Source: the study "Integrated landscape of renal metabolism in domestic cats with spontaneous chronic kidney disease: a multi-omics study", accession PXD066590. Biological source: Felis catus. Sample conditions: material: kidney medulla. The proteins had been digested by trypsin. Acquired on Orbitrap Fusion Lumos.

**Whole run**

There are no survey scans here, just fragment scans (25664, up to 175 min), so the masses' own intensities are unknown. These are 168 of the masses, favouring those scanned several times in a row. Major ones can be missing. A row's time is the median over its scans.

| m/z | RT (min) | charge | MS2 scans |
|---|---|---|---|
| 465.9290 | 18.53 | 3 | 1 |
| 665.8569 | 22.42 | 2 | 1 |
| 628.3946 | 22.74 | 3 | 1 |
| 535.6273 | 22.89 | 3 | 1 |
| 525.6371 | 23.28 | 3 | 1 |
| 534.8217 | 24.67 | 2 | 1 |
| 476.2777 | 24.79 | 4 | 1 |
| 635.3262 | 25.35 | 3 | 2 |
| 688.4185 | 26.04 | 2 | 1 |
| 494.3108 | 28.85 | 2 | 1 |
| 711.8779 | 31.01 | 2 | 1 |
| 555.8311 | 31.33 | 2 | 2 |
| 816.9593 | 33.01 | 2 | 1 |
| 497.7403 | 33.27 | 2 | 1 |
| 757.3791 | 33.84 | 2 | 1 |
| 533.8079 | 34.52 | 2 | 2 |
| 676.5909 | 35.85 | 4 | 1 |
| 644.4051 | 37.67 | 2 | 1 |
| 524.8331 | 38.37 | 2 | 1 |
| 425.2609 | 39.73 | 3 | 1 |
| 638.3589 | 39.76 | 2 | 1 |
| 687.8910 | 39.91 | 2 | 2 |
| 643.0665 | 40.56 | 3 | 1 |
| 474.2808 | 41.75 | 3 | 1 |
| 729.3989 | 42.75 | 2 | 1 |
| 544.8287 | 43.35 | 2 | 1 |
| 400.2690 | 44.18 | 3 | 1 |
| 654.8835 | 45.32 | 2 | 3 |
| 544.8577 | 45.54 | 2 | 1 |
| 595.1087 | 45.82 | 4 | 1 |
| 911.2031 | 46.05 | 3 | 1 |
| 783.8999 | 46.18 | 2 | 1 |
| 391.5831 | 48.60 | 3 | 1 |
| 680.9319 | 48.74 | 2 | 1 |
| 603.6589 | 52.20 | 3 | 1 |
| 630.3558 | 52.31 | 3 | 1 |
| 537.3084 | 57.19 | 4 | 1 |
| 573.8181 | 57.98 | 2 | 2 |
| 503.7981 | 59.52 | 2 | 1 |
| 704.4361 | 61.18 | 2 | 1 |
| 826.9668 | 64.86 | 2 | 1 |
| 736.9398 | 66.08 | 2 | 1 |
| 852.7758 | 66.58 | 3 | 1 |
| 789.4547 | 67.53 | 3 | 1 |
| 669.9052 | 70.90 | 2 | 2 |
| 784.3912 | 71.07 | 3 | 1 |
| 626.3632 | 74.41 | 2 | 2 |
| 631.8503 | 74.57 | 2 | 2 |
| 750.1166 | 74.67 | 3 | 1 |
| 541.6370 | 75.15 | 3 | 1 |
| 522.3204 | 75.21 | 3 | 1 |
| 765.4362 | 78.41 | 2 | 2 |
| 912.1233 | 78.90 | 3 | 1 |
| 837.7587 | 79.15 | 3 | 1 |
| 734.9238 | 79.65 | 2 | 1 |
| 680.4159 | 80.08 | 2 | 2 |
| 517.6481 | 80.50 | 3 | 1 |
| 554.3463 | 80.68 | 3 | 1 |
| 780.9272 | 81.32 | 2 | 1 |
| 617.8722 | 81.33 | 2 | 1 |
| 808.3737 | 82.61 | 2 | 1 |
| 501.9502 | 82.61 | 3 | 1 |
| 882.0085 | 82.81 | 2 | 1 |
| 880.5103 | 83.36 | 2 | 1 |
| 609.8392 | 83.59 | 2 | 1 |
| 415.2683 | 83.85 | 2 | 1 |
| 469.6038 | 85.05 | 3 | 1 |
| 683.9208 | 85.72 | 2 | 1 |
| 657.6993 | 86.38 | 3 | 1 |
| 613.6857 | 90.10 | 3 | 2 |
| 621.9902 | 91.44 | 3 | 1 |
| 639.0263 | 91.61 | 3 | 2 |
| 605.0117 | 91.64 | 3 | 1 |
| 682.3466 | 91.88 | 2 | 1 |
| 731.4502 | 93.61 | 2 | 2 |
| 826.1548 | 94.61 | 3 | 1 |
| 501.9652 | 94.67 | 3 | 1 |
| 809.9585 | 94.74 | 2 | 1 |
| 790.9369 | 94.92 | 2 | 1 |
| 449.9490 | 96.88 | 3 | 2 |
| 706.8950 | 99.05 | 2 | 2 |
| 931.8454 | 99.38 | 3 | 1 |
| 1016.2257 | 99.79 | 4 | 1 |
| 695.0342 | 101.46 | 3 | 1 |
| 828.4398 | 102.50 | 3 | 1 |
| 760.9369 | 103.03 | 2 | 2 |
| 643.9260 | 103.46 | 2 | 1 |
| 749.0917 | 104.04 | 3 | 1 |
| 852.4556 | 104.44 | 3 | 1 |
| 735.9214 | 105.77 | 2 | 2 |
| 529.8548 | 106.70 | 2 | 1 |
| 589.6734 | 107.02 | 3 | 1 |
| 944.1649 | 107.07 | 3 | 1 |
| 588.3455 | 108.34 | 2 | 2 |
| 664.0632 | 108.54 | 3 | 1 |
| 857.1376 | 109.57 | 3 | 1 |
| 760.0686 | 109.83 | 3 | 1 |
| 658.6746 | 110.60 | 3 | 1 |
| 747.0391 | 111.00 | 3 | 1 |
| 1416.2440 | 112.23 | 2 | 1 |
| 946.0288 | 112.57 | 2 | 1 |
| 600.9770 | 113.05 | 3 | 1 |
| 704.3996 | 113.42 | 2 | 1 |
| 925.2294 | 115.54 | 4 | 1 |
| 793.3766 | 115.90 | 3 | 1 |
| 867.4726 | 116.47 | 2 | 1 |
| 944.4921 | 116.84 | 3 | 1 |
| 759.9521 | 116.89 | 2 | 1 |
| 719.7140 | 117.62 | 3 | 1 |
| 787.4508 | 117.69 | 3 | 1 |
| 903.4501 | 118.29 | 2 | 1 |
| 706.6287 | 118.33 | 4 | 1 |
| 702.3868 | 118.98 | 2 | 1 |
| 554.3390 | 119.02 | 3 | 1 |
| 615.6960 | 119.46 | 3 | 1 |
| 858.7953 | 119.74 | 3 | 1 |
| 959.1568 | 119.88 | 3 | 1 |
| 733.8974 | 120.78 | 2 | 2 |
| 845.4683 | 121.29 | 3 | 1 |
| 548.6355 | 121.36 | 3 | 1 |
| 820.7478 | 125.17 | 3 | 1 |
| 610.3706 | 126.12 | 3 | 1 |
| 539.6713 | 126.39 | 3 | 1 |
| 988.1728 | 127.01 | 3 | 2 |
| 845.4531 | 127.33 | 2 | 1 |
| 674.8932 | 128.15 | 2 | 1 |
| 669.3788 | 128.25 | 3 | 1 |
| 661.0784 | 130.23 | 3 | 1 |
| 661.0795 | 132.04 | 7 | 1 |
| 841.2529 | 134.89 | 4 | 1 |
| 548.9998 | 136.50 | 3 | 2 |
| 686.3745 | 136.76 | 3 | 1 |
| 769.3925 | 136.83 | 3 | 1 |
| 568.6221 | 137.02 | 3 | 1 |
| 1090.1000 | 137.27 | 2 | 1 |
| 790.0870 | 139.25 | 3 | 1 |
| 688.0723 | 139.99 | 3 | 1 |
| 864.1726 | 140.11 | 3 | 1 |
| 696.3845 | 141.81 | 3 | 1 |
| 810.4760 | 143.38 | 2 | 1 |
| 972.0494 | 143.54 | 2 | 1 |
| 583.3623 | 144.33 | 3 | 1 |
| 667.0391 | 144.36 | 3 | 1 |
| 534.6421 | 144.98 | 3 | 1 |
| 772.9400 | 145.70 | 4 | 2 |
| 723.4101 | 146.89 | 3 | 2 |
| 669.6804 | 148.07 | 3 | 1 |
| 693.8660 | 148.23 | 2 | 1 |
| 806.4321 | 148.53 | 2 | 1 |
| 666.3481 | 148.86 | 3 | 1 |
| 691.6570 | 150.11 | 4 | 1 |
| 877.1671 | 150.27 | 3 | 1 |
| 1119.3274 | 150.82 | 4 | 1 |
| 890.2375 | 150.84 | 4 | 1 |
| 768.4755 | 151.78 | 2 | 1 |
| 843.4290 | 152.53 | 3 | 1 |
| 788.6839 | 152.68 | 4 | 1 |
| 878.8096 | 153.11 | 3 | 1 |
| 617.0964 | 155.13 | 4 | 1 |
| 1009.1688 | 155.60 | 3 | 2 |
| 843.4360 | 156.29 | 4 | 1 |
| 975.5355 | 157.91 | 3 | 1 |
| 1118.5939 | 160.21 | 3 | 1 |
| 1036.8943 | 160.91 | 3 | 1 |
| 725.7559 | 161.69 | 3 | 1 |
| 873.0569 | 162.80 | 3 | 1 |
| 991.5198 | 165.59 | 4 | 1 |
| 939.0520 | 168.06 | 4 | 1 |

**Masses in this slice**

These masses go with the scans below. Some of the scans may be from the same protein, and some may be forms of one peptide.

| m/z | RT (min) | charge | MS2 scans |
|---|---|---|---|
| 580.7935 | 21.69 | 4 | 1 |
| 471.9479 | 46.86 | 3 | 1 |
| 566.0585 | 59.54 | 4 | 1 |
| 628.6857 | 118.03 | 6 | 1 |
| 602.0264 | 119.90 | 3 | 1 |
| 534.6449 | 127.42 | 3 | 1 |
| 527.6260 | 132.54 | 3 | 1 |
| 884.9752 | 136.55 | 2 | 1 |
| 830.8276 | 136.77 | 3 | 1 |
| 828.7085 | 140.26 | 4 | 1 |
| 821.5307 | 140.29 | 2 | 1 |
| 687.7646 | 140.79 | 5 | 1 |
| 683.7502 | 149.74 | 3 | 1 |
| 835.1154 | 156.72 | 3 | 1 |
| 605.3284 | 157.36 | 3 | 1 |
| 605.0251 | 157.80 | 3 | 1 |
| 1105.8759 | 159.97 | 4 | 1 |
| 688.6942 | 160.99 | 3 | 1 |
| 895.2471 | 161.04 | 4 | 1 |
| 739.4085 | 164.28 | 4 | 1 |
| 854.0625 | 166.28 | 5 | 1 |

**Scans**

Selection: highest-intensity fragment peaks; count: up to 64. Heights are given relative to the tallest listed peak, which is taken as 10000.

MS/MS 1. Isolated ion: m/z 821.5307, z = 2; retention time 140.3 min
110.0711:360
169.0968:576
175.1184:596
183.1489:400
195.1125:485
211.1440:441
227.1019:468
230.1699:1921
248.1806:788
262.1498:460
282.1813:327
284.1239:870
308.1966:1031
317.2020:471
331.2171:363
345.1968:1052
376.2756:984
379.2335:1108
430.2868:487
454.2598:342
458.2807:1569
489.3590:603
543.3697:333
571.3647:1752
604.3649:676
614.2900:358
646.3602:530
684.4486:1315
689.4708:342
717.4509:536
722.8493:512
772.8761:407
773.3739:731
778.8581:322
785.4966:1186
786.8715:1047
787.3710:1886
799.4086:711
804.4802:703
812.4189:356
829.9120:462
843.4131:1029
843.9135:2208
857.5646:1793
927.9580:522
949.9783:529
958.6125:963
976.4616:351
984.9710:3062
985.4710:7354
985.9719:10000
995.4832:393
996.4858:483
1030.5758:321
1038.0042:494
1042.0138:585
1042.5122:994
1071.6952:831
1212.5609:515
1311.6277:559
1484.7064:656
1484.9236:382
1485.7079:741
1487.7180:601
Top candidate: (+229.16)-DLIITPATVLK(+229.16), 99%
Source protein: Branched-chain-amino-acid aminotransferase (BCAT1, A0ABI7XPE7)
Fragment ions: tag ion (230.1699), a1 (317.2020), b1 (345.1968), y1 (376.2756), a2 (430.2868), b2 (458.2807), y2 (489.3590), a3 (543.3697), b3 (571.3647), b4 (684.4486), y4 (689.4708), b5 (785.4966), y6 (857.5646), y7 (958.6125), y8 (1071.6952)

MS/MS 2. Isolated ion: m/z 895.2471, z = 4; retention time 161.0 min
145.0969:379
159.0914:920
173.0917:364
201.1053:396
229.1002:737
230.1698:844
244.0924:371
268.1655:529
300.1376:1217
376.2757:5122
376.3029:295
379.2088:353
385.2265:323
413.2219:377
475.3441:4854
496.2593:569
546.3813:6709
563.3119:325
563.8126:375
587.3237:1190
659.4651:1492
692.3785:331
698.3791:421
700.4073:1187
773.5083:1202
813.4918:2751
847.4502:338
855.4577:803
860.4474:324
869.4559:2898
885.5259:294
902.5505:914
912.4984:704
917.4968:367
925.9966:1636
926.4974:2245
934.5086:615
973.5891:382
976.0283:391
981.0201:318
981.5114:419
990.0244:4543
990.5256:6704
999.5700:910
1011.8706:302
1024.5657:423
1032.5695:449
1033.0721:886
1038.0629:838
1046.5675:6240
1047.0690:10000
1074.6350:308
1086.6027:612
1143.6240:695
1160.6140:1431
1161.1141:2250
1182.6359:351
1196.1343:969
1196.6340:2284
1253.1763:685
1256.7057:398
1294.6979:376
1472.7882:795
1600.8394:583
Top candidate: (+229.16)-LEDILWSGLTDQHIQLPMAITAENLAVK(+229.16), 99%
Source protein: Acetyl-CoA acyltransferase 2 (ACAA2, A0ABI7Y556)
Fragment ions: int TA-CO (145.0969), imm. W (159.0914), int TA (173.0917), int PM-CO (201.1053), int PM (229.1002), tag ion (230.1698), int DQ (244.0924), int PMA (300.1376), y1 (376.2757), int QHI (379.2088), int LPMA (413.2219), y2 (475.3441), y3 (546.3813), b3 (587.3237), y4 (659.4651), b4 (700.4073), y5 (773.5083), b5 (813.4918), b13-H2O²⁺ (860.4474), b13²⁺ (869.4559), y6-NH3 (885.5259), y6 (902.5505), b14²⁺ (925.9966), b14²⁺ isotope (926.4974), y7 (973.5891), b15-H2O²⁺ (981.0201), b15-NH3²⁺ (981.5114), b15²⁺ (990.0244), b15²⁺ isotope (990.5256), b6 (999.5700), b16-NH3²⁺ (1038.0629), b16²⁺ (1046.5675), b16²⁺ isotope (1047.0690), y8 (1074.6350), b7 (1086.6027), b8 (1143.6240), b18²⁺ (1160.6140), b18²⁺ isotope (1161.1141), b19²⁺ (1196.1343), b19²⁺ isotope (1196.6340), b9 (1256.7057), b11 (1472.7882), b12 (1600.8394)

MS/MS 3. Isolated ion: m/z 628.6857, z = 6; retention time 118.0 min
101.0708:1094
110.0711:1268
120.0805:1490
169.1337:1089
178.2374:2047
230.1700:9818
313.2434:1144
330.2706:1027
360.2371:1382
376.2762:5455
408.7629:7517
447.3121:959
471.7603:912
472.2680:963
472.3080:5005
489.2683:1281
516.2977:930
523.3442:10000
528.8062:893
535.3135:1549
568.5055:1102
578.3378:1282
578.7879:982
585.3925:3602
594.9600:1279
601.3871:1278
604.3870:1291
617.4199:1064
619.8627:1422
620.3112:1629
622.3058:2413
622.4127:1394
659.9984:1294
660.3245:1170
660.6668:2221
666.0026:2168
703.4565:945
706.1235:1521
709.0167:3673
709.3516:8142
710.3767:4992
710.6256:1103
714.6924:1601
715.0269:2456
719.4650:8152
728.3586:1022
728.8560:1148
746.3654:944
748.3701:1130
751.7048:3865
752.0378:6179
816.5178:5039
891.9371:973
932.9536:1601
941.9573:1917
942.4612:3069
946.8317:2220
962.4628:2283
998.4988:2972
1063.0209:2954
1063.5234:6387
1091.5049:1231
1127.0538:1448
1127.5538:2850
Top candidate: (+229.16)-QMMQVDEHARPQTTLEQLNK(+229.16)LPPVFK(+229.16) via the M+1 peak, 99%
Source protein: Acetyl-CoA acyltransferase 2 (ACAA2, A0ABI7Y556)
Fragment ions: imm. Q (101.0708), imm. H (110.0711), imm. F (120.0805), tag ion (230.1700), y4²⁺ (360.2371), y1 (376.2762), y5²⁺ (408.7629), int NK(+229.16) (472.3080), b2 (489.2683), y2 (523.3442), int LNK(+229.16) (585.3925), b3 (620.3112), y3 (622.4127), b15³⁺ (666.0026), b16³⁺ (709.0167), b16³⁺ isotope (709.3516), y4 (719.4650), b10²⁺ (728.3586), b10²⁺ isotope (728.8560), b4 (748.3701), b17³⁺ (751.7048), b17³⁺ isotope (752.0378), y5 (816.5178), b14-H2O²⁺ (932.9536), b14²⁺ (941.9573), b14²⁺ isotope (942.4612), b6 (962.4628), b15²⁺ (998.4988), b16²⁺ (1063.0209), b16²⁺ isotope (1063.5234), b7 (1091.5049), b17²⁺ (1127.0538), b17²⁺ isotope (1127.5538)

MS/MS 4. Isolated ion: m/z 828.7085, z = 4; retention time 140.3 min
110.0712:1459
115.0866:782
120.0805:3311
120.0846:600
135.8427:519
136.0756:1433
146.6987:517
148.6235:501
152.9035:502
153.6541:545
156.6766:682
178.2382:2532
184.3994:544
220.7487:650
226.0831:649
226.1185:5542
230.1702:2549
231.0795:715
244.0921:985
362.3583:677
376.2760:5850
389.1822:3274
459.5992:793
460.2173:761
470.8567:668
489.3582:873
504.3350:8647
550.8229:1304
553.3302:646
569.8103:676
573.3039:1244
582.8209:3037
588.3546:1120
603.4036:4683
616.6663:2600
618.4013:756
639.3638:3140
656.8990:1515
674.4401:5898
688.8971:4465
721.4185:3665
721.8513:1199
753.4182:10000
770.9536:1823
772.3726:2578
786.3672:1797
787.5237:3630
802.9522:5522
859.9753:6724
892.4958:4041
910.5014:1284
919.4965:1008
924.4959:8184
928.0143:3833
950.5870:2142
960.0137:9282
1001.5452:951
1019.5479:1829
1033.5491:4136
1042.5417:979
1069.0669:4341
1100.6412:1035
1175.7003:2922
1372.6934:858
Top candidate: (+229.16)-SLK(+229.16)DM(+15.99)DLVEVNEAFAPQYLAVQK(+229.16), 99%
Source protein: Acetyl-CoA acyltransferase 2 (ACAA2, A0ABI7Y556)
Fragment ions: imm. F (120.0805), imm. Y (136.0756), int NE-H2O (226.0831), int PQ (226.1185), tag ion (230.1702), int NE (244.0921), y1 (376.2760), int PQY (389.1822), int APQY (460.2173), y2 (504.3350), int PQYLA (573.3039), b6²⁺ (582.8209), y8²⁺ (588.3546), y3 (603.4036), b7²⁺ (639.3638), y4 (674.4401), b8²⁺ (688.8971), b9²⁺ (753.4182), y5 (787.5237), b10²⁺ (802.9522), b11²⁺ (859.9753), b12²⁺ (924.4959), y6 (950.5870), b13²⁺ (960.0137), b14²⁺ (1033.5491), b15²⁺ (1069.0669), b6-CH4SO (1100.6412), y8 (1175.7003)

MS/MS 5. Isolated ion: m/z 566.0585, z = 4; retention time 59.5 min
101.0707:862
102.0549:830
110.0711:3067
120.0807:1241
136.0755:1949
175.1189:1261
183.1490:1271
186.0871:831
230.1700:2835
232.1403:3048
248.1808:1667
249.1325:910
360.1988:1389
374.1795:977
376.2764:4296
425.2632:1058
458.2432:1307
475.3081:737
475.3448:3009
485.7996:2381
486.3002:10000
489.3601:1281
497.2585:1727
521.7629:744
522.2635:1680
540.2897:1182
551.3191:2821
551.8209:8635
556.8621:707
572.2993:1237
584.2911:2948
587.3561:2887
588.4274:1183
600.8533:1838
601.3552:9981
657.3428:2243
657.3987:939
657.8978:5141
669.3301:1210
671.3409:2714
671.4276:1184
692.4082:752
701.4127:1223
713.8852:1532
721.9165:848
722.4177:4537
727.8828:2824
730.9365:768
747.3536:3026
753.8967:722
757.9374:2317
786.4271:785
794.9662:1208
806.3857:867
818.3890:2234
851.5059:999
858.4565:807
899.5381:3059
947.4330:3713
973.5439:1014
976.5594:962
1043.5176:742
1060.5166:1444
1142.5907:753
Top candidate: (+229.16)-TK(+229.16)PADMVIEAYSHGQR, 99%
Source protein: Pyridoxal phosphate homeostasis protein (PLPBP, A0ABI7ZY91)
Fragment ions: imm. Q (101.0707), imm. E (102.0549), imm. H (110.0711), imm. Y (136.0755), y1 (175.1189), int GQ (186.0871), tag ion (230.1700), y4²⁺ (249.1325), y3 (360.1988), y6²⁺ (374.1795), b5²⁺ (486.3002), y4 (497.2585), b6²⁺ (551.8209), y5 (584.2911), b7²⁺ (601.3552), b8²⁺ (657.8978), b9²⁺ (722.4177), y6 (747.3536), b10²⁺ (757.9374), y7 (818.3890), y8 (947.4330), y9 (1060.5166)

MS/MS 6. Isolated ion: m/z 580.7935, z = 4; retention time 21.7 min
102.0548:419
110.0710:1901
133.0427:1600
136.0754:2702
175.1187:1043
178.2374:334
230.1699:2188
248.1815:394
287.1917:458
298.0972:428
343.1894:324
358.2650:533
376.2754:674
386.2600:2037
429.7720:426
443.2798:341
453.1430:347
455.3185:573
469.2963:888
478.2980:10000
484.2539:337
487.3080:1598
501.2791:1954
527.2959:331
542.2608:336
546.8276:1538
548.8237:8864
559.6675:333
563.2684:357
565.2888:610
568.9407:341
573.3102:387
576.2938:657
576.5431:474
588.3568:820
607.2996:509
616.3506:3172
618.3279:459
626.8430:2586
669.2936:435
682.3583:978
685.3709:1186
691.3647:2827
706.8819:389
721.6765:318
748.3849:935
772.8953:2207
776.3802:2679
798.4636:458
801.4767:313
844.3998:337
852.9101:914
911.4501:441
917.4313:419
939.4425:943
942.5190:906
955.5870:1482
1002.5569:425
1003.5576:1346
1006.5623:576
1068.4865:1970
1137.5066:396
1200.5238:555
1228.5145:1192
Top candidate: (+229.16)-GVTEC(+57.02)YEC(+57.02)HPK(+229.16)PTQR, 99%
Source protein: SUMO-activating enzyme subunit 2 (UBA2, A0ABI7XL37)
Fragment ions: imm. E (102.0548), imm. H (110.0710), imm. C(cam) (133.0427), imm. Y (136.0754), y1 (175.1187), tag ion (230.1699), b1 (287.1917), int C(+57.02)H (298.0972), a2 (358.2650), b2 (386.2600), y5²⁺ (429.7720), int EC(+57.02)Y (453.1430), int PK(+229.16) (455.3185), b3-H2O (469.2963), y6²⁺ (478.2980), y4-NH3 (484.2539), b3 (487.3080), y4 (501.2791), y7²⁺ (546.8276), y11³⁺ (568.9407), precursor-H2O⁴⁺ (576.2938), precursor-NH3⁴⁺ (576.5431), a4 (588.3568), b11³⁺ (607.2996), b4 (616.3506), y8-NH3²⁺ (618.3279), y8²⁺ (626.8430), y9-H2O²⁺ (682.3583), y9²⁺ (691.3647), a5 (748.3849), y10²⁺ (772.8953), b5 (776.3802), y11-NH3²⁺ (844.3998), y11²⁺ (852.9101), a6 (911.4501), y12²⁺ (917.4313), b6 (939.4425), y6 (955.5870), b7 (1068.4865), a8 (1200.5238), b8 (1228.5145)

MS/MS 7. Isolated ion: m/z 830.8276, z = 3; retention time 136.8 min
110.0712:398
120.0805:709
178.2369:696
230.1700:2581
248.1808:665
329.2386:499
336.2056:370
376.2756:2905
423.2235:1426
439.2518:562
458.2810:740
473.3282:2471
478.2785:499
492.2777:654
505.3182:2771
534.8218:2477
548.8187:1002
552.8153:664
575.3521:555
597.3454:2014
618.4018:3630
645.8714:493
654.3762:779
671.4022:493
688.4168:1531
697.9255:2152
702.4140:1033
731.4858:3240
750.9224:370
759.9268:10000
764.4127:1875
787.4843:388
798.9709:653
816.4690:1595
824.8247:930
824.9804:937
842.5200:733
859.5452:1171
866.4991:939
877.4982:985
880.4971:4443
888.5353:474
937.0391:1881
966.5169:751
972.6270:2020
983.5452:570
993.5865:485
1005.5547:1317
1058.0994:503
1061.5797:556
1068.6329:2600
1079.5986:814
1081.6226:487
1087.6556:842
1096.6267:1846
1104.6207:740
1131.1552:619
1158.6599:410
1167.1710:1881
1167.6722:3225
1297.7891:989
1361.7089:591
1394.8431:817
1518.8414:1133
Top candidate: (+229.16)-VEGRPGASLPPLDLQLLEK(+229.16), 99%
Source protein: pyruvate carboxylase (PC, A0ABI8ASF2)
Fragment ions: tag ion (230.1700), b1 (329.2386), b4²⁺ (336.2056), y1 (376.2756), int PPLD (423.2235), int PLDL (439.2518), b2 (458.2810), b8²⁺ (492.2777), y2 (505.3182), b9²⁺ (548.8187), b10²⁺ (597.3454), y3 (618.4018), b11²⁺ (645.8714), b4-NH3 (654.3762), b4 (671.4022), y10²⁺ (697.9255), b12²⁺ (702.4140), y4 (731.4858), b13-H2O²⁺ (750.9224), b13²⁺ (759.9268), b14²⁺ (816.4690), precursor-H2O³⁺ (824.8247), y5-NH3 (842.5200), y5 (859.5452), b15²⁺ (880.4971), b16²⁺ (937.0391), b8-NH3 (966.5169), y6 (972.6270), b8 (983.5452), b17²⁺ (993.5865), b18²⁺ (1058.0994), a9 (1068.6329), b9-NH3 (1079.5986), y18²⁺ (1081.6226), y7 (1087.6556), b9 (1096.6267), y9 (1297.7891), y10 (1394.8431), b13 (1518.8414)

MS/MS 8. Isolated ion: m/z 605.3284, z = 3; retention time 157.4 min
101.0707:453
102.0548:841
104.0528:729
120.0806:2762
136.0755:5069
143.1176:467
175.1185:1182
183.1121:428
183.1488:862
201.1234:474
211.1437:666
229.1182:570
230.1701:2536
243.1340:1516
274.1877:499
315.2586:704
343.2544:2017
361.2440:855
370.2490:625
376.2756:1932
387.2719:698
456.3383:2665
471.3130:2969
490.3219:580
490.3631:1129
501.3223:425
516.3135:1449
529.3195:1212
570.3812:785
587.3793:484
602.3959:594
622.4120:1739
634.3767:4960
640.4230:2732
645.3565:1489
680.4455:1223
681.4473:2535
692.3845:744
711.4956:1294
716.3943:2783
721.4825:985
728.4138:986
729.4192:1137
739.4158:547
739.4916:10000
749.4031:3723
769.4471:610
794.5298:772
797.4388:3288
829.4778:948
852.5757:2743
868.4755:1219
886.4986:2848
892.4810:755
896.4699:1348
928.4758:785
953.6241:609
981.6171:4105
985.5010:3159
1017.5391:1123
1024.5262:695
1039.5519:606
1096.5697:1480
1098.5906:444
Top candidate: (+229.16)-LQYYMGLAEELVR, 99%
Source protein: pyruvate carboxylase (PC, A0ABI8ASF2)
Fragment ions: imm. Q (101.0707), imm. E (102.0548), imm. M (104.0528), imm. Y (136.0755), y1 (175.1185), tag ion (230.1701), y2 (274.1877), a1 (315.2586), b1 (343.2544), y3-NH3 (370.2490), y3 (387.2719), b2 (471.3130), y4 (516.3135), b3 (634.3767), y5 (645.3565), y6 (716.3943), a4 (769.4471), b4 (797.4388), y7 (829.4778), y8 (886.4986), b5 (928.4758), b6 (985.5010), y9 (1017.5391), b7 (1098.5906)

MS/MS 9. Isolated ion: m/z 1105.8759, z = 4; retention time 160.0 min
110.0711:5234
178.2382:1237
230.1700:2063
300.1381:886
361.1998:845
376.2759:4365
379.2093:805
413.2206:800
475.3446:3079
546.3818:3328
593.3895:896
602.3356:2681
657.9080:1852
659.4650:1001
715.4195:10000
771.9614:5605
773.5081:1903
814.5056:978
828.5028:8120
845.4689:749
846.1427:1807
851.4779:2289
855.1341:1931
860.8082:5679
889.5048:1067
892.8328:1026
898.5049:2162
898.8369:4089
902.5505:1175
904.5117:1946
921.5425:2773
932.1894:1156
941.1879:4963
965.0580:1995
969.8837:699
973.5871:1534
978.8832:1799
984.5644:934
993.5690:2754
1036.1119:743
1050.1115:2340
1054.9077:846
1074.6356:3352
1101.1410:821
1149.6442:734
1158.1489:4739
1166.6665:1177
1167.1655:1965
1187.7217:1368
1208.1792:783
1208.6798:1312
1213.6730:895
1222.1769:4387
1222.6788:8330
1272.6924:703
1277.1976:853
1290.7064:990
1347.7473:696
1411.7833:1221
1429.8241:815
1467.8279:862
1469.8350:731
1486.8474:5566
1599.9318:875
Relative to scan 2, the neutral mass is about 842.52 Da heavier. Recurring here: scan 2's y1, y2, y3, y4, y5, y6, y7 and y8. Shifted by that mass, divided by the ion's charge: that scan's b3 to 1429.8241 (b9 here), b13²⁺ to 1290.7064 (b19²⁺ here), b16²⁺ to 1467.8279 (b22²⁺ here).
Top candidate: (+229.16)-LGSDLK(+229.16)LEDILWSGLTDQHIQLPMAITAENLAVK(+229.16), 99%
Source protein: Acetyl-CoA acyltransferase 2 (ACAA2, A0ABI7Y556)
Fragment ions: imm. H (110.0711), tag ion (230.1700), int PMA (300.1381), y1 (376.2759), int QHI (379.2093), int LPMA (413.2206), y2 (475.3446), y3 (546.3818), b7²⁺ (593.3895), b4 (602.3356), b8²⁺ (657.9080), y4 (659.4650), b5 (715.4195), b10²⁺ (771.9614), y5 (773.5081), b11²⁺ (828.5028), b19³⁺ (860.8082), b20³⁺ (898.5049), b20³⁺ isotope (898.8369), y6 (902.5505), b12²⁺ (921.5425), b21³⁺ (941.1879), b13²⁺ (965.0580), y7 (973.5871), b22³⁺ (978.8832), b14-H2O²⁺ (984.5644), b14²⁺ (993.5690), b15²⁺ (1050.1115), b24³⁺ (1054.9077), y8 (1074.6356), b17-NH3²⁺ (1149.6442), b17²⁺ (1158.1489), y9 (1187.7217), b18-NH3²⁺ (1213.6730), b18²⁺ (1222.1769), b18²⁺ isotope (1222.6788), b19²⁺ (1290.7064), b9 (1429.8241), b22²⁺ (1467.8279), y12-NH3 (1469.8350), y12 (1486.8474), y13 (1599.9318)

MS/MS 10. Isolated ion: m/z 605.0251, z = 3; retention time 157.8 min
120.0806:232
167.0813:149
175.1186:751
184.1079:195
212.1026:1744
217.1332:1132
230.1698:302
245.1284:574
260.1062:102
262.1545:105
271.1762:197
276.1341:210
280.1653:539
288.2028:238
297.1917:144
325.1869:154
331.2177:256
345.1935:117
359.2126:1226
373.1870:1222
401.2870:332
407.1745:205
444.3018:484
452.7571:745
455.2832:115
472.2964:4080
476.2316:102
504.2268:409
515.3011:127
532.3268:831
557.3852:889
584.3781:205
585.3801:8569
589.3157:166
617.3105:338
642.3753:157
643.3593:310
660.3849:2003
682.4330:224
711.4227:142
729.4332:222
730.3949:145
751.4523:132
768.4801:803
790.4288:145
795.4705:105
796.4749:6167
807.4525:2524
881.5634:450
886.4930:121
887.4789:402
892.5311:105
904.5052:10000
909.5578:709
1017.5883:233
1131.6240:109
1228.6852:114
Top candidate: (+229.16)-ELIPNIPFQMLLR, 99%
Source protein: pyruvate carboxylase (PC, A0ABI8ASF2)
Fragment ions: imm. F (120.0806), y1 (175.1186), int PN-CO (184.1079), int PN (212.1026), int PF-CO (217.1332), tag ion (230.1698), int PF (245.1284), int QM (260.1062), y2-NH3 (271.1762), int FQ (276.1341), y2 (288.2028), int IPN (325.1869), a1 (331.2177), b1 (359.2126), int PFQ (373.1870), y3 (401.2870), int FQM (407.1745), a2 (444.3018), y7²⁺ (452.7571), b2 (472.2964), int PFQM (504.2268), y4-NH3 (515.3011), y4 (532.3268), a3 (557.3852), b3 (585.3801), int PFQML (617.3105), y5-NH3 (643.3593), y5 (660.3849), b4 (682.4330), int PFQMLL (730.3949), a5 (768.4801), y6-NH3 (790.4288), b5 (796.4749), y6 (807.4525), a6 (881.5634), y7-NH3 (887.4789), b6-NH3 (892.5311), y7 (904.5052), b6 (909.5578), y8 (1017.5883), y9 (1131.6240), y10 (1228.6852)

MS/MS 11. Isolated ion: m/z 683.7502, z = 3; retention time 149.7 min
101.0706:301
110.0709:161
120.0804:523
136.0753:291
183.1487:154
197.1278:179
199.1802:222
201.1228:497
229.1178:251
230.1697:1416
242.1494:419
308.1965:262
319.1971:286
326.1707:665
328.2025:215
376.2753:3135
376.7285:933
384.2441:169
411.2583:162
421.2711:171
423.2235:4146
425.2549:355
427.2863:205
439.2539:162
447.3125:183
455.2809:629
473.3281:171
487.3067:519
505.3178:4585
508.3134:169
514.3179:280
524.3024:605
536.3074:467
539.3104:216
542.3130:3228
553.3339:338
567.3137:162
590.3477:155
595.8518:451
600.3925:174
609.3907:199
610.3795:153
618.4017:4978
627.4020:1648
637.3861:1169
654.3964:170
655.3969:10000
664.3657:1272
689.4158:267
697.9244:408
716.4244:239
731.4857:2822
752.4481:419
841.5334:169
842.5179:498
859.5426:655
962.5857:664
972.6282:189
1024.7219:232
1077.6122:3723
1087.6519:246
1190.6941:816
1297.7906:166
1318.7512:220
Compared with scan 7, the neutral mass is about 441.23 Da lighter. Recurring here: scan 7's y2, y3, y4, y5, y6, y7, y9 and y10²⁺. Shifted by that mass: that scan's b8 to 542.3130 (b4 here), b9 to 655.3969 (b5 here), b13 to 1077.6122 (b9 here).
Top candidate: (+229.16)-PGASLPPLDLQLLEK(+229.16), 99%
Source protein: pyruvate carboxylase (PC, A0ABI8ASF2)
Fragment ions: imm. Q (101.0706), int SL (201.1228), int LD (229.1178), tag ion (230.1697), int LQ (242.1494), int LPP (308.1965), int PLD (326.1707), y1 (376.2753), b2 (384.2441), y5-H2O²⁺ (421.2711), int PPLD (423.2235), a3 (427.2863), int PLDL (439.2539), b3 (455.2809), y2-H2O (487.3067), y2 (505.3178), a4 (514.3179), b4-H2O (524.3024), int PPLDL (536.3074), b4 (542.3130), int PLDLQ (567.3137), y3-H2O (600.3925), y3 (618.4017), a5 (627.4020), b5-H2O (637.3861), b5 (655.3969), int PPLDLQ (664.3657), y10-NH3²⁺ (689.4158), y10²⁺ (697.9244), y4 (731.4857), b6 (752.4481), y5-H2O (841.5334), y5-NH3 (842.5179), y5 (859.5426), b8 (962.5857), y6 (972.6282), b9 (1077.6122), y7 (1087.6519), b10 (1190.6941), y9 (1297.7906), b11 (1318.7512)

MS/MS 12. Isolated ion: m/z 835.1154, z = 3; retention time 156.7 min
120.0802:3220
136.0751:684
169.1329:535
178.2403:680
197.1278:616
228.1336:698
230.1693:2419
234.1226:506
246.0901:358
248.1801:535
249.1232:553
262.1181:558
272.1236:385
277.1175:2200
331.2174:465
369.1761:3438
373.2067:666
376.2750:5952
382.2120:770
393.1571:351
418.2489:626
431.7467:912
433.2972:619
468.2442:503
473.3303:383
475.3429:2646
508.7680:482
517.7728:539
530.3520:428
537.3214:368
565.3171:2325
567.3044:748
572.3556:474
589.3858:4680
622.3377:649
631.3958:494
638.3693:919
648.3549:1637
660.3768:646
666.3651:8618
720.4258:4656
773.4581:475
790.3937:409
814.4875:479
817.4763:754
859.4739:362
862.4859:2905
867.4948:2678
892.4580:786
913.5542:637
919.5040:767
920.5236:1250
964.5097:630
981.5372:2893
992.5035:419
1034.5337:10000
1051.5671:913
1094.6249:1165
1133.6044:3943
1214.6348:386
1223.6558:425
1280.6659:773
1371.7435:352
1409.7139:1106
Top candidate: (+229.16)-TSFTPVGDVFELNFMNVK(+229.16), 99%
Source protein: Dolichyl-diphosphooligosaccharide--protein glycosyltransferase subunit 2 (RPN2, A0ABI8AH34)
Fragment ions: imm. F (120.0802), int PV-CO (169.1329), int PV (197.1278), int LN (228.1336), tag ion (230.1693), int NF-CO (234.1226), int MN (246.0901), int FT (249.1232), int NF (262.1181), int VGD (272.1236), int FE (277.1175), b1 (331.2174), int PVGD (369.1761), y1 (376.2750), int NFM (393.1571), b2 (418.2489), int PVGDV (468.2442), y2 (475.3429), a3 (537.3214), b3 (565.3171), y3-NH3 (572.3556), y3 (589.3858), a4 (638.3693), b4-H2O (648.3549), b4 (666.3651), y4 (720.4258), b6 (862.4859), y5 (867.4948), b7 (919.5040), y6-NH3 (964.5097), y6 (981.5372), b8 (1034.5337), y7 (1094.6249), b9 (1133.6044), y8 (1223.6558), b10 (1280.6659), b11 (1409.7139)

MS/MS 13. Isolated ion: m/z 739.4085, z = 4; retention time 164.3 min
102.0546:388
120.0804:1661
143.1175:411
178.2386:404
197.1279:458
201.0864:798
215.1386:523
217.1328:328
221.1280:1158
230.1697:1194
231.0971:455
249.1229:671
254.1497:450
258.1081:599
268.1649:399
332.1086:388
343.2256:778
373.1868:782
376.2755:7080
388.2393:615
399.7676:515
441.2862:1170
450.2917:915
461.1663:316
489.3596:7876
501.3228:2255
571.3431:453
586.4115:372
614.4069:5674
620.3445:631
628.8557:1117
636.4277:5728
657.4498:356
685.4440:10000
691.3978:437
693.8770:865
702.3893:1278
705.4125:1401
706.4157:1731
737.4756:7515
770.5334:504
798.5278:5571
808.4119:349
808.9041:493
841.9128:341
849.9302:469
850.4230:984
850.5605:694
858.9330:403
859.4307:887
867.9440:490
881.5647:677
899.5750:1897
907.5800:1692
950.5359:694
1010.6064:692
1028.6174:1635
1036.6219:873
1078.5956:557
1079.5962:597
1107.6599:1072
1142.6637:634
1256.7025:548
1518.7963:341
Top candidate: (+229.16)-GTLLALTENNFDDTIAEGITFIK(+229.16), 99%
Source protein: protein disulfide-isomerase (TXNDC5, A0ABI7XHH0)
Fragment ions: imm. E (102.0546), imm. F (120.0804), int TL-H2O (197.1279), int AE (201.0864), int TL (215.1386), int TF-CO (221.1280), tag ion (230.1697), int TE (231.0971), int TF (249.1229), int AEG (258.1081), int DDT (332.1086), y1 (376.2755), b2 (388.2393), y2 (489.3596), b3 (501.3228), a4 (586.4115), b4 (614.4069), y3 (636.4277), a5 (657.4498), b5 (685.4440), y4 (737.4756), a6 (770.5334), b6 (798.5278), y5 (850.5605), b7-H2O (881.5647), b7 (899.5750), y6 (907.5800), b8-H2O (1010.6064), b8 (1028.6174), y7 (1036.6219), y8 (1107.6599), b9 (1142.6637), b10 (1256.7025), b12 (1518.7963)

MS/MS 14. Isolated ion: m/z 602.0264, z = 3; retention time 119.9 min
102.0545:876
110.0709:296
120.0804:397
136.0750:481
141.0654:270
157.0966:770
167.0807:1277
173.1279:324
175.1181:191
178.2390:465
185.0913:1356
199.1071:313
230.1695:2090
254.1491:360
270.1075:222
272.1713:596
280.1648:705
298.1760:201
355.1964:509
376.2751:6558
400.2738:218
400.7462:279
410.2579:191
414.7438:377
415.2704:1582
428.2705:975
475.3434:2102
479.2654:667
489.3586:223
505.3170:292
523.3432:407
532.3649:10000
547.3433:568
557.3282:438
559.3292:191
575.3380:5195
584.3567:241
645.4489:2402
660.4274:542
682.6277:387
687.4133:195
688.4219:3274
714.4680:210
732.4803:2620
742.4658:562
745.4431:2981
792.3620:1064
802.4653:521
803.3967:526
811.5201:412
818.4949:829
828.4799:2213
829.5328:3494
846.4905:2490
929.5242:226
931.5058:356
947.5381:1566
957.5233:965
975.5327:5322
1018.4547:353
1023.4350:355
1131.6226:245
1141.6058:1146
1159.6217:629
Top candidate: (+229.16)-PTFIGTEPSLGVK(+229.16), 99%
Source protein: Branched-chain-amino-acid aminotransferase (BCAT1, A0ABI7XPE7)
Fragment ions: imm. E (102.0545), imm. F (120.0804), int GV (157.0966), int PS-H2O (167.0807), int PS (185.0913), tag ion (230.1695), int PSL-H2O (280.1648), int PSL (298.1760), int PSLG (355.1964), y1 (376.2751), a2 (400.2738), b2-H2O (410.2579), y6²⁺ (415.2704), b2 (428.2705), y2 (475.3434), y3 (532.3649), a3 (547.3433), b3-H2O (557.3282), b3 (575.3380), y4 (645.4489), a4 (660.4274), b4 (688.4219), y5-H2O (714.4680), y5 (732.4803), b5 (745.4431), y6-H2O (811.5201), a6 (818.4949), b6-H2O (828.4799), y6 (829.5328), b6 (846.4905), a7 (947.5381), b7-H2O (957.5233), b7 (975.5327), a9 (1131.6226), b9-H2O (1141.6058), b9 (1159.6217)

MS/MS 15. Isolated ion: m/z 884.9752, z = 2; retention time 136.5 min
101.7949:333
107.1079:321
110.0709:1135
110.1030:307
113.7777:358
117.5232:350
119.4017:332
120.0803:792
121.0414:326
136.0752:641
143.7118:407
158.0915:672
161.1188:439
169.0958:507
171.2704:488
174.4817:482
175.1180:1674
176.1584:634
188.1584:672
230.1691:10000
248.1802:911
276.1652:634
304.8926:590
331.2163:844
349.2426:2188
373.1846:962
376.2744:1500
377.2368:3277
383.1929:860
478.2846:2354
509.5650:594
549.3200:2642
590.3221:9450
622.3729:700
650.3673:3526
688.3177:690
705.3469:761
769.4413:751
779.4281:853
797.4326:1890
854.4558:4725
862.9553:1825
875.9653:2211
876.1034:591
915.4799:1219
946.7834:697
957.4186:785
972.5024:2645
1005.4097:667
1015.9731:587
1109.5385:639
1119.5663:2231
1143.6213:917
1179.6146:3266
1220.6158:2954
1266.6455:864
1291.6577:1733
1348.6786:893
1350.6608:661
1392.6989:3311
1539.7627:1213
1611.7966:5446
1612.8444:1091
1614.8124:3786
Top candidate: (+229.16)-FTATFGPLDSLNTR, 99%
Source protein: pyruvate carboxylase (PC, A0ABI8ASF2)
Fragment ions: imm. F (120.0803), y1-NH3 (158.0915), y1 (175.1180), tag ion (230.1691), y2 (276.1652), a1 (349.2426), y3-NH3 (373.1846), b1 (377.2368), int GPLD (383.1929), b2 (478.2846), b3 (549.3200), y5 (590.3221), a4 (622.3729), b4 (650.3673), y6-NH3 (688.3177), y6 (705.3469), a5 (769.4413), b5-H2O (779.4281), b5 (797.4326), b6 (854.4558), precursor-H2O²⁺ (875.9653), y8 (915.4799), y9 (972.5024), y10 (1119.5663), b9 (1179.6146), y11 (1220.6158), b10 (1266.6455), y12 (1291.6577), y13 (1392.6989)

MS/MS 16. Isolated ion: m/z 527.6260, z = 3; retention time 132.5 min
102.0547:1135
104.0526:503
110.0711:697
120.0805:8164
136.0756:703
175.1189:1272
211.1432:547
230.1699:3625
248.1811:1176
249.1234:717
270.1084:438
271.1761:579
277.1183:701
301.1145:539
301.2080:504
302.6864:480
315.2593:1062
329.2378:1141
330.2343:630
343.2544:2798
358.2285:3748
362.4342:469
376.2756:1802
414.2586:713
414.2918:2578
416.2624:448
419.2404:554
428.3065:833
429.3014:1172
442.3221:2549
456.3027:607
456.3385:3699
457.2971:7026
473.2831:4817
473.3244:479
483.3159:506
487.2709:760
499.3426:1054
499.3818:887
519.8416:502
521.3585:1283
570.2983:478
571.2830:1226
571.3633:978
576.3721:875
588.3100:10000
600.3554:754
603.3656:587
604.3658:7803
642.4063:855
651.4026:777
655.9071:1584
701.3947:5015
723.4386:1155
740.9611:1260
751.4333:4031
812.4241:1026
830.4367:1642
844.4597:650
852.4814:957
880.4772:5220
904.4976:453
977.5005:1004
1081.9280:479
Top candidate: (+229.16)-QVFFELN(+0.98)GQLR, 99%
Source protein: pyruvate carboxylase (PC, A0ABI8ASF2)
Fragment ions: imm. E (102.0547), imm. F (120.0805), y1 (175.1189), tag ion (230.1699), int FE-CO (249.1234), y2-NH3 (271.1761), int FE (277.1183), int N(+0.98)GQ (301.1145), a1 (330.2343), b1 (358.2285), y3 (416.2624), a2 (429.3014), b2 (457.2971), y4 (473.2831), y5-NH3 (571.2830), a3 (576.3721), y5 (588.3100), b3 (604.3658), y6 (701.3947), a4 (723.4386), b4 (751.4333), y7-H2O (812.4241), y7 (830.4367), a5 (852.4814), b5 (880.4772), y8 (977.5005)

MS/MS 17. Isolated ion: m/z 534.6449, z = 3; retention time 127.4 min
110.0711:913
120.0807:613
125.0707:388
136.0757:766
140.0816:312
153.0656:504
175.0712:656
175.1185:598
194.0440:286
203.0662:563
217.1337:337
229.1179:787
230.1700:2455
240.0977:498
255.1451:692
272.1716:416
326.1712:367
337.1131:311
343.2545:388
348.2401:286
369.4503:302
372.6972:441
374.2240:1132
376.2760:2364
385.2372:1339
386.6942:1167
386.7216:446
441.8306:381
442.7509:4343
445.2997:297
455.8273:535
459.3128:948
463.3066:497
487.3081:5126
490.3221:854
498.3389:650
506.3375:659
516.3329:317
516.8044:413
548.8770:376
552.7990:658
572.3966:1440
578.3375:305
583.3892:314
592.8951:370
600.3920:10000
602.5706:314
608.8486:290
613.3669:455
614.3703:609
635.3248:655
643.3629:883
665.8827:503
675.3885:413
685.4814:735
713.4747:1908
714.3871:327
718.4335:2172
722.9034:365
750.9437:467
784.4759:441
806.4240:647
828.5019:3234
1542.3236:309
Top candidate: (+229.16)-LFLDDRDLLPR, 99%
Source protein: Single Ig and TIR domain containing (SIGIRR, A0ABI7W4B1)
Fragment ions: imm. F (120.0807), y1 (175.1185), tag ion (230.1700), y2-NH3 (255.1451), y2 (272.1716), b1 (343.2545), y6²⁺ (385.2372), y7²⁺ (442.7509), b2 (490.3221), y4 (498.3389), b7²⁺ (552.7990), y5 (613.3669), b9²⁺ (665.8827), b4 (718.4335)

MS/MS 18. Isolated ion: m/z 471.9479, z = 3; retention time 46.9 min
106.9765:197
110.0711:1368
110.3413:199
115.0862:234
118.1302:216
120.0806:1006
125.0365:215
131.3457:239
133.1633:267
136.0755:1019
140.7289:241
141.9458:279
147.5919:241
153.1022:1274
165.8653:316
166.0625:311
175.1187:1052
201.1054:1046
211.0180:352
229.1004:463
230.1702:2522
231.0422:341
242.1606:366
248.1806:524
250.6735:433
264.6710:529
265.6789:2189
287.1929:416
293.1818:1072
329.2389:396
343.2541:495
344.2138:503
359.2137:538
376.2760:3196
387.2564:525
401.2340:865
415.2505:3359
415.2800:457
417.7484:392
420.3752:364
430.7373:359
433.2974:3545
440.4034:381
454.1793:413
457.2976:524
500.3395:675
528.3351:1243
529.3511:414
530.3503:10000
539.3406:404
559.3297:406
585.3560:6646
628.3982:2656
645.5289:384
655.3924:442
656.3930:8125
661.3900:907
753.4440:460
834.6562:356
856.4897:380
Top candidate: (+229.16)-GQIGAPMPGK(+229.16), 99%
Source protein: pyruvate carboxylase (PC, A0ABI8ASF2)
Fragment ions: int PM-CO (201.1054), int PM (229.1004), tag ion (230.1702), y3²⁺ (265.6789), b1 (287.1929), y1 (376.2760), a2 (387.2564), b2 (415.2505), y2 (433.2974), a3 (500.3395), b3 (528.3351), y3 (530.3503), b4 (585.3560), a5 (628.3982), b5 (656.3930), y4 (661.3900), b6 (753.4440)

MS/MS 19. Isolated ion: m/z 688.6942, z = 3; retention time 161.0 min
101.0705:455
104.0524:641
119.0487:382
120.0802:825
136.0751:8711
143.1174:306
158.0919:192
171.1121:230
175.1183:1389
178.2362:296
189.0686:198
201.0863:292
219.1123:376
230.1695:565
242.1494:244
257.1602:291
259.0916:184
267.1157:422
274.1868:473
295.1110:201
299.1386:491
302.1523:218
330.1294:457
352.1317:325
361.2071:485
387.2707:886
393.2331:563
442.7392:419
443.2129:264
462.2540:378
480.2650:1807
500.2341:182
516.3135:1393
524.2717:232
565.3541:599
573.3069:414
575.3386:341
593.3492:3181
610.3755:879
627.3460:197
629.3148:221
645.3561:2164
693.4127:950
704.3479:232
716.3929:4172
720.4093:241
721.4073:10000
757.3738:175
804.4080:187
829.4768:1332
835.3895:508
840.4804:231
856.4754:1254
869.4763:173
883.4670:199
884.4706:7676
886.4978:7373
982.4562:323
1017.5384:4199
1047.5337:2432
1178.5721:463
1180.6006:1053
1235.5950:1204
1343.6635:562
Against scan 8, the neutral mass is about 250.10 Da heavier. Shared peaks include that scan's y2, y3, y4, y5, y6, y7, y8 and y9. Shifted by that mass: scan 8's b1 to 593.3492 (b3 here), b2 to 721.4073 (b4 here), b3 to 884.4706 (b5 here), b4 to 1047.5337 (b6 here), b5 to 1178.5721 (b7 here).
Top candidate: (+229.16)-YSLQYYMGLAEELVR, 99%
Source protein: pyruvate carboxylase (PC, A0ABI8ASF2)
Fragment ions: imm. Q (101.0705), imm. M (104.0524), imm. Y (136.0751), int GL-CO (143.1174), y1-NH3 (158.0919), int GL (171.1121), y1 (175.1183), int MG (189.0686), int AE (201.0863), tag ion (230.1695), int LQ (242.1494), y2-NH3 (257.1602), int EE (259.0916), int YM-CO (267.1157), y2 (274.1868), int YM (295.1110), int MGL (302.1523), int AEE (330.1294), int YMG (352.1317), y3 (387.2707), b1 (393.2331), int LAEE (443.2129), b2-H2O (462.2540), b2 (480.2650), y4 (516.3135), a3 (565.3541), b3-H2O (575.3386), b3 (593.3492), y5-H2O (627.3460), y5 (645.3561), a4 (693.4127), y6 (716.3929), b4 (721.4073), y7 (829.4768), a5 (856.4754), y8-NH3 (869.4763), b5 (884.4706), y8 (886.4978), y9 (1017.5384), b6 (1047.5337), b7 (1178.5721), y10 (1180.6006), b8 (1235.5950), y11 (1343.6635)

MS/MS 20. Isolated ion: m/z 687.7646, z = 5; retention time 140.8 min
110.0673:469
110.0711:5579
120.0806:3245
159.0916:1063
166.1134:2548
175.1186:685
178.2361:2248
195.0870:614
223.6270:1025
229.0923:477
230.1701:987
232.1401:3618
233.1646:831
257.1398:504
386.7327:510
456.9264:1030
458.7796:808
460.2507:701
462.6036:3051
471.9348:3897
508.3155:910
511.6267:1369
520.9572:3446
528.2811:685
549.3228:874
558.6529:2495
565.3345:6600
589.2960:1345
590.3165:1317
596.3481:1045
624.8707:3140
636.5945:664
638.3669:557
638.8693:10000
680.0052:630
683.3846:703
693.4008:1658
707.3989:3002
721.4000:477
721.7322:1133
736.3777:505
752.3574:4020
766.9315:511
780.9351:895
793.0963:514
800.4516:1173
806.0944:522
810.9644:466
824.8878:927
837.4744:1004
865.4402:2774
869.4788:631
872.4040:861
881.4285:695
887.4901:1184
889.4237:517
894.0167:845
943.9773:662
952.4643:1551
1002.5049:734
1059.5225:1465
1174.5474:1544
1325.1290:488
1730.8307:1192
Top candidate: (+229.16)-VDDK(+229.16)VNFHFILFNNVDGHLYELDGR, 99%
Source protein: Ubiquitin carboxyl-terminal hydrolase (UCHL1, A0ABI7ZPN9)
Fragment ions: imm. H (110.0711), imm. F (120.0806), y1 (175.1186), int GH (195.0870), int NN (229.0923), tag ion (230.1701), y2 (232.1401), b4²⁺ (458.7796), y4 (460.2507), b8³⁺ (471.9348), b5²⁺ (508.3155), b9³⁺ (520.9572), b10³⁺ (558.6529), b6²⁺ (565.3345), y5 (589.2960), b11³⁺ (596.3481), b7²⁺ (638.8693), b13³⁺ (683.3846), b8²⁺ (707.3989), b14³⁺ (721.4000), b14³⁺ isotope (721.7322), y6 (752.3574), b9²⁺ (780.9351), y14²⁺ (824.8878), b10²⁺ (837.4744), y7 (865.4402), y15²⁺ (881.4285), b11²⁺ (894.0167), y8 (1002.5049), y9 (1059.5225), y10 (1174.5474)

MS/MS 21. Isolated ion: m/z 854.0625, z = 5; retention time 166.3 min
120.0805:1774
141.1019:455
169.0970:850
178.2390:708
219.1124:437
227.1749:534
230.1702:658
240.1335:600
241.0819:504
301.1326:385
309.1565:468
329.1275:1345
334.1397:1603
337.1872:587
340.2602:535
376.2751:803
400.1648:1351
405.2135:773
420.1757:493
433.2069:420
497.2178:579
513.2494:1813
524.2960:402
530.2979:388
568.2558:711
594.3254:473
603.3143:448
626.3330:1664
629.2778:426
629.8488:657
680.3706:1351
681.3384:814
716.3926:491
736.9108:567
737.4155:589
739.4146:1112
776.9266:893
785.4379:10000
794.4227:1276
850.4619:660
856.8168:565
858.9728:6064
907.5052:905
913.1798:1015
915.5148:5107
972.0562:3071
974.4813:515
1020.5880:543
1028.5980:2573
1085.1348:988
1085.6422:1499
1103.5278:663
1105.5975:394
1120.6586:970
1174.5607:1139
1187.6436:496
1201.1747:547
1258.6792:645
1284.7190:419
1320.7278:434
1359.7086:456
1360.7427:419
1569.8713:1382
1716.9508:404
Top candidate: FADVLGLEEEALGSVPAPAC(+57.02)ALLLLFPLTAQHENFRK(+229.16), 99%
Source protein: Ubiquitin carboxyl-terminal hydrolase (UCHL1, A0ABI7ZPN9)
Fragment ions: imm. F (120.0805), int PA-CO (141.1019), int PA (169.0970), b2 (219.1124), int LL (227.1749), tag ion (230.1702), int APA (240.1335), int PAC(+57.02) (329.1275), b3 (334.1397), int PAPA (337.1872), int LLL (340.2602), y1 (376.2751), int APAC(+57.02) (400.1648), a4 (405.2135), b4 (433.2069), int PAPAC(+57.02) (497.2178), int PAC(+57.02)AL (513.2494), y6²⁺ (530.2979), int PAPAC(+57.02)A (568.2558), y7²⁺ (594.3254), b6 (603.3143), int PAC(+57.02)ALL (626.3330), y8²⁺ (629.8488), y9²⁺ (680.3706), b7 (716.3926), y10²⁺ (736.9108), y10²⁺ isotope (737.4155), y11-NH3²⁺ (776.9266), y11²⁺ (785.4379), precursor-H2O⁵⁺ (850.4619), y20³⁺ (856.8168), y12²⁺ (858.9728), y13²⁺ (915.5148), y14²⁺ (972.0562), b9 (974.4813), y15²⁺ (1028.5980), y16²⁺ (1085.1348), y16²⁺ isotope (1085.6422), b10 (1103.5278), y17²⁺ (1120.6586), b11 (1174.5607), y7 (1187.6436), y8 (1258.6792), y20²⁺ (1284.7190), y11 (1569.8713), y12 (1716.9508)

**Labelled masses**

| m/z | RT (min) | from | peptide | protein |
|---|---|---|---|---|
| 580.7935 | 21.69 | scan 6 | (+229.16)-GVTEC(+57.02)YEC(+57.02)HPK(+229.16)PTQR | UBA2 |
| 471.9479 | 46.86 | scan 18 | (+229.16)-GQIGAPMPGK(+229.16) | pyruvate carboxylase (A0ABI8ASF2) |
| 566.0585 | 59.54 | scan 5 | (+229.16)-TK(+229.16)PADMVIEAYSHGQR | PLPBP |
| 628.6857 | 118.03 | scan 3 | (+229.16)-QMMQVDEHARPQTTLEQLNK(+229.16)LPPVFK(+229.16) via the M+1 peak | ACAA2 |
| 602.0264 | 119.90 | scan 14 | (+229.16)-PTFIGTEPSLGVK(+229.16) | BCAT1 |
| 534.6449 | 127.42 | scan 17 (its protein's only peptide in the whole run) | (+229.16)-LFLDDRDLLPR | SIGIRR (rests on one peptide) |
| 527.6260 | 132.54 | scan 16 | (+229.16)-QVFFELN(+0.98)GQLR | pyruvate carboxylase (A0ABI8ASF2) |
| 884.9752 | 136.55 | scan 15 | (+229.16)-FTATFGPLDSLNTR | pyruvate carboxylase (A0ABI8ASF2) |
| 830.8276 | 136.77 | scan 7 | (+229.16)-VEGRPGASLPPLDLQLLEK(+229.16) | pyruvate carboxylase (A0ABI8ASF2) |
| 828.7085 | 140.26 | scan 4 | (+229.16)-SLK(+229.16)DM(+15.99)DLVEVNEAFAPQYLAVQK(+229.16) | ACAA2 |
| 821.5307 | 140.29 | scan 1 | (+229.16)-DLIITPATVLK(+229.16) | BCAT1 |
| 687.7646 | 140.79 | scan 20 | (+229.16)-VDDK(+229.16)VNFHFILFNNVDGHLYELDGR | UCHL1 |
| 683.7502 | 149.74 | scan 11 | (+229.16)-PGASLPPLDLQLLEK(+229.16) | pyruvate carboxylase (A0ABI8ASF2) |
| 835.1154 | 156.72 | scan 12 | (+229.16)-TSFTPVGDVFELNFMNVK(+229.16) | RPN2 |
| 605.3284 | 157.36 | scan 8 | (+229.16)-LQYYMGLAEELVR | pyruvate carboxylase (A0ABI8ASF2) |
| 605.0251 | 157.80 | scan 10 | (+229.16)-ELIPNIPFQMLLR | pyruvate carboxylase (A0ABI8ASF2) |
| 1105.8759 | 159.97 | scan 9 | (+229.16)-LGSDLK(+229.16)LEDILWSGLTDQHIQLPMAITAENLAVK(+229.16) | ACAA2 |
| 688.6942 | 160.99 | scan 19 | (+229.16)-YSLQYYMGLAEELVR | pyruvate carboxylase (A0ABI8ASF2) |
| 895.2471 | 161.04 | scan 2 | (+229.16)-LEDILWSGLTDQHIQLPMAITAENLAVK(+229.16) | ACAA2 |
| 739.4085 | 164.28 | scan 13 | (+229.16)-GTLLALTENNFDDTIAEGITFIK(+229.16) | TXNDC5 |
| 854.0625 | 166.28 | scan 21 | FADVLGLEEEALGSVPAPAC(+57.02)ALLLLFPLTAQHENFRK(+229.16) | UCHL1 |

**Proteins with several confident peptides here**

- Scans 1 and 14: 2 peptides of Branched-chain-amino-acid aminotransferase (BCAT1, A0ABI7XPE7). These scans cover residues 100-110 and 235-247 of its 457 residues.
- Scans 2, 3, 4 and 9: 4 peptides of Acetyl-CoA acyltransferase 2 (ACAA2, A0ABI7Y556). These scans cover residues 138-171, 215-240 and 310-332 of its 397 residues.
- Scans 7, 8, 10, 11, 15, 16, 18 and 19: 8 peptides of pyruvate carboxylase (PC, A0ABI8ASF2). These scans cover residues 697-709, 783-797, 1039-1057, 1088-1101, 1140-1150 and 1175-1184 of its 1243 residues.
- Scans 20 and 21: 2 peptides of Ubiquitin carboxyl-terminal hydrolase (UCHL1, A0ABI7ZPN9). These scans cover residues 152-188 and 278-302 of its 347 residues.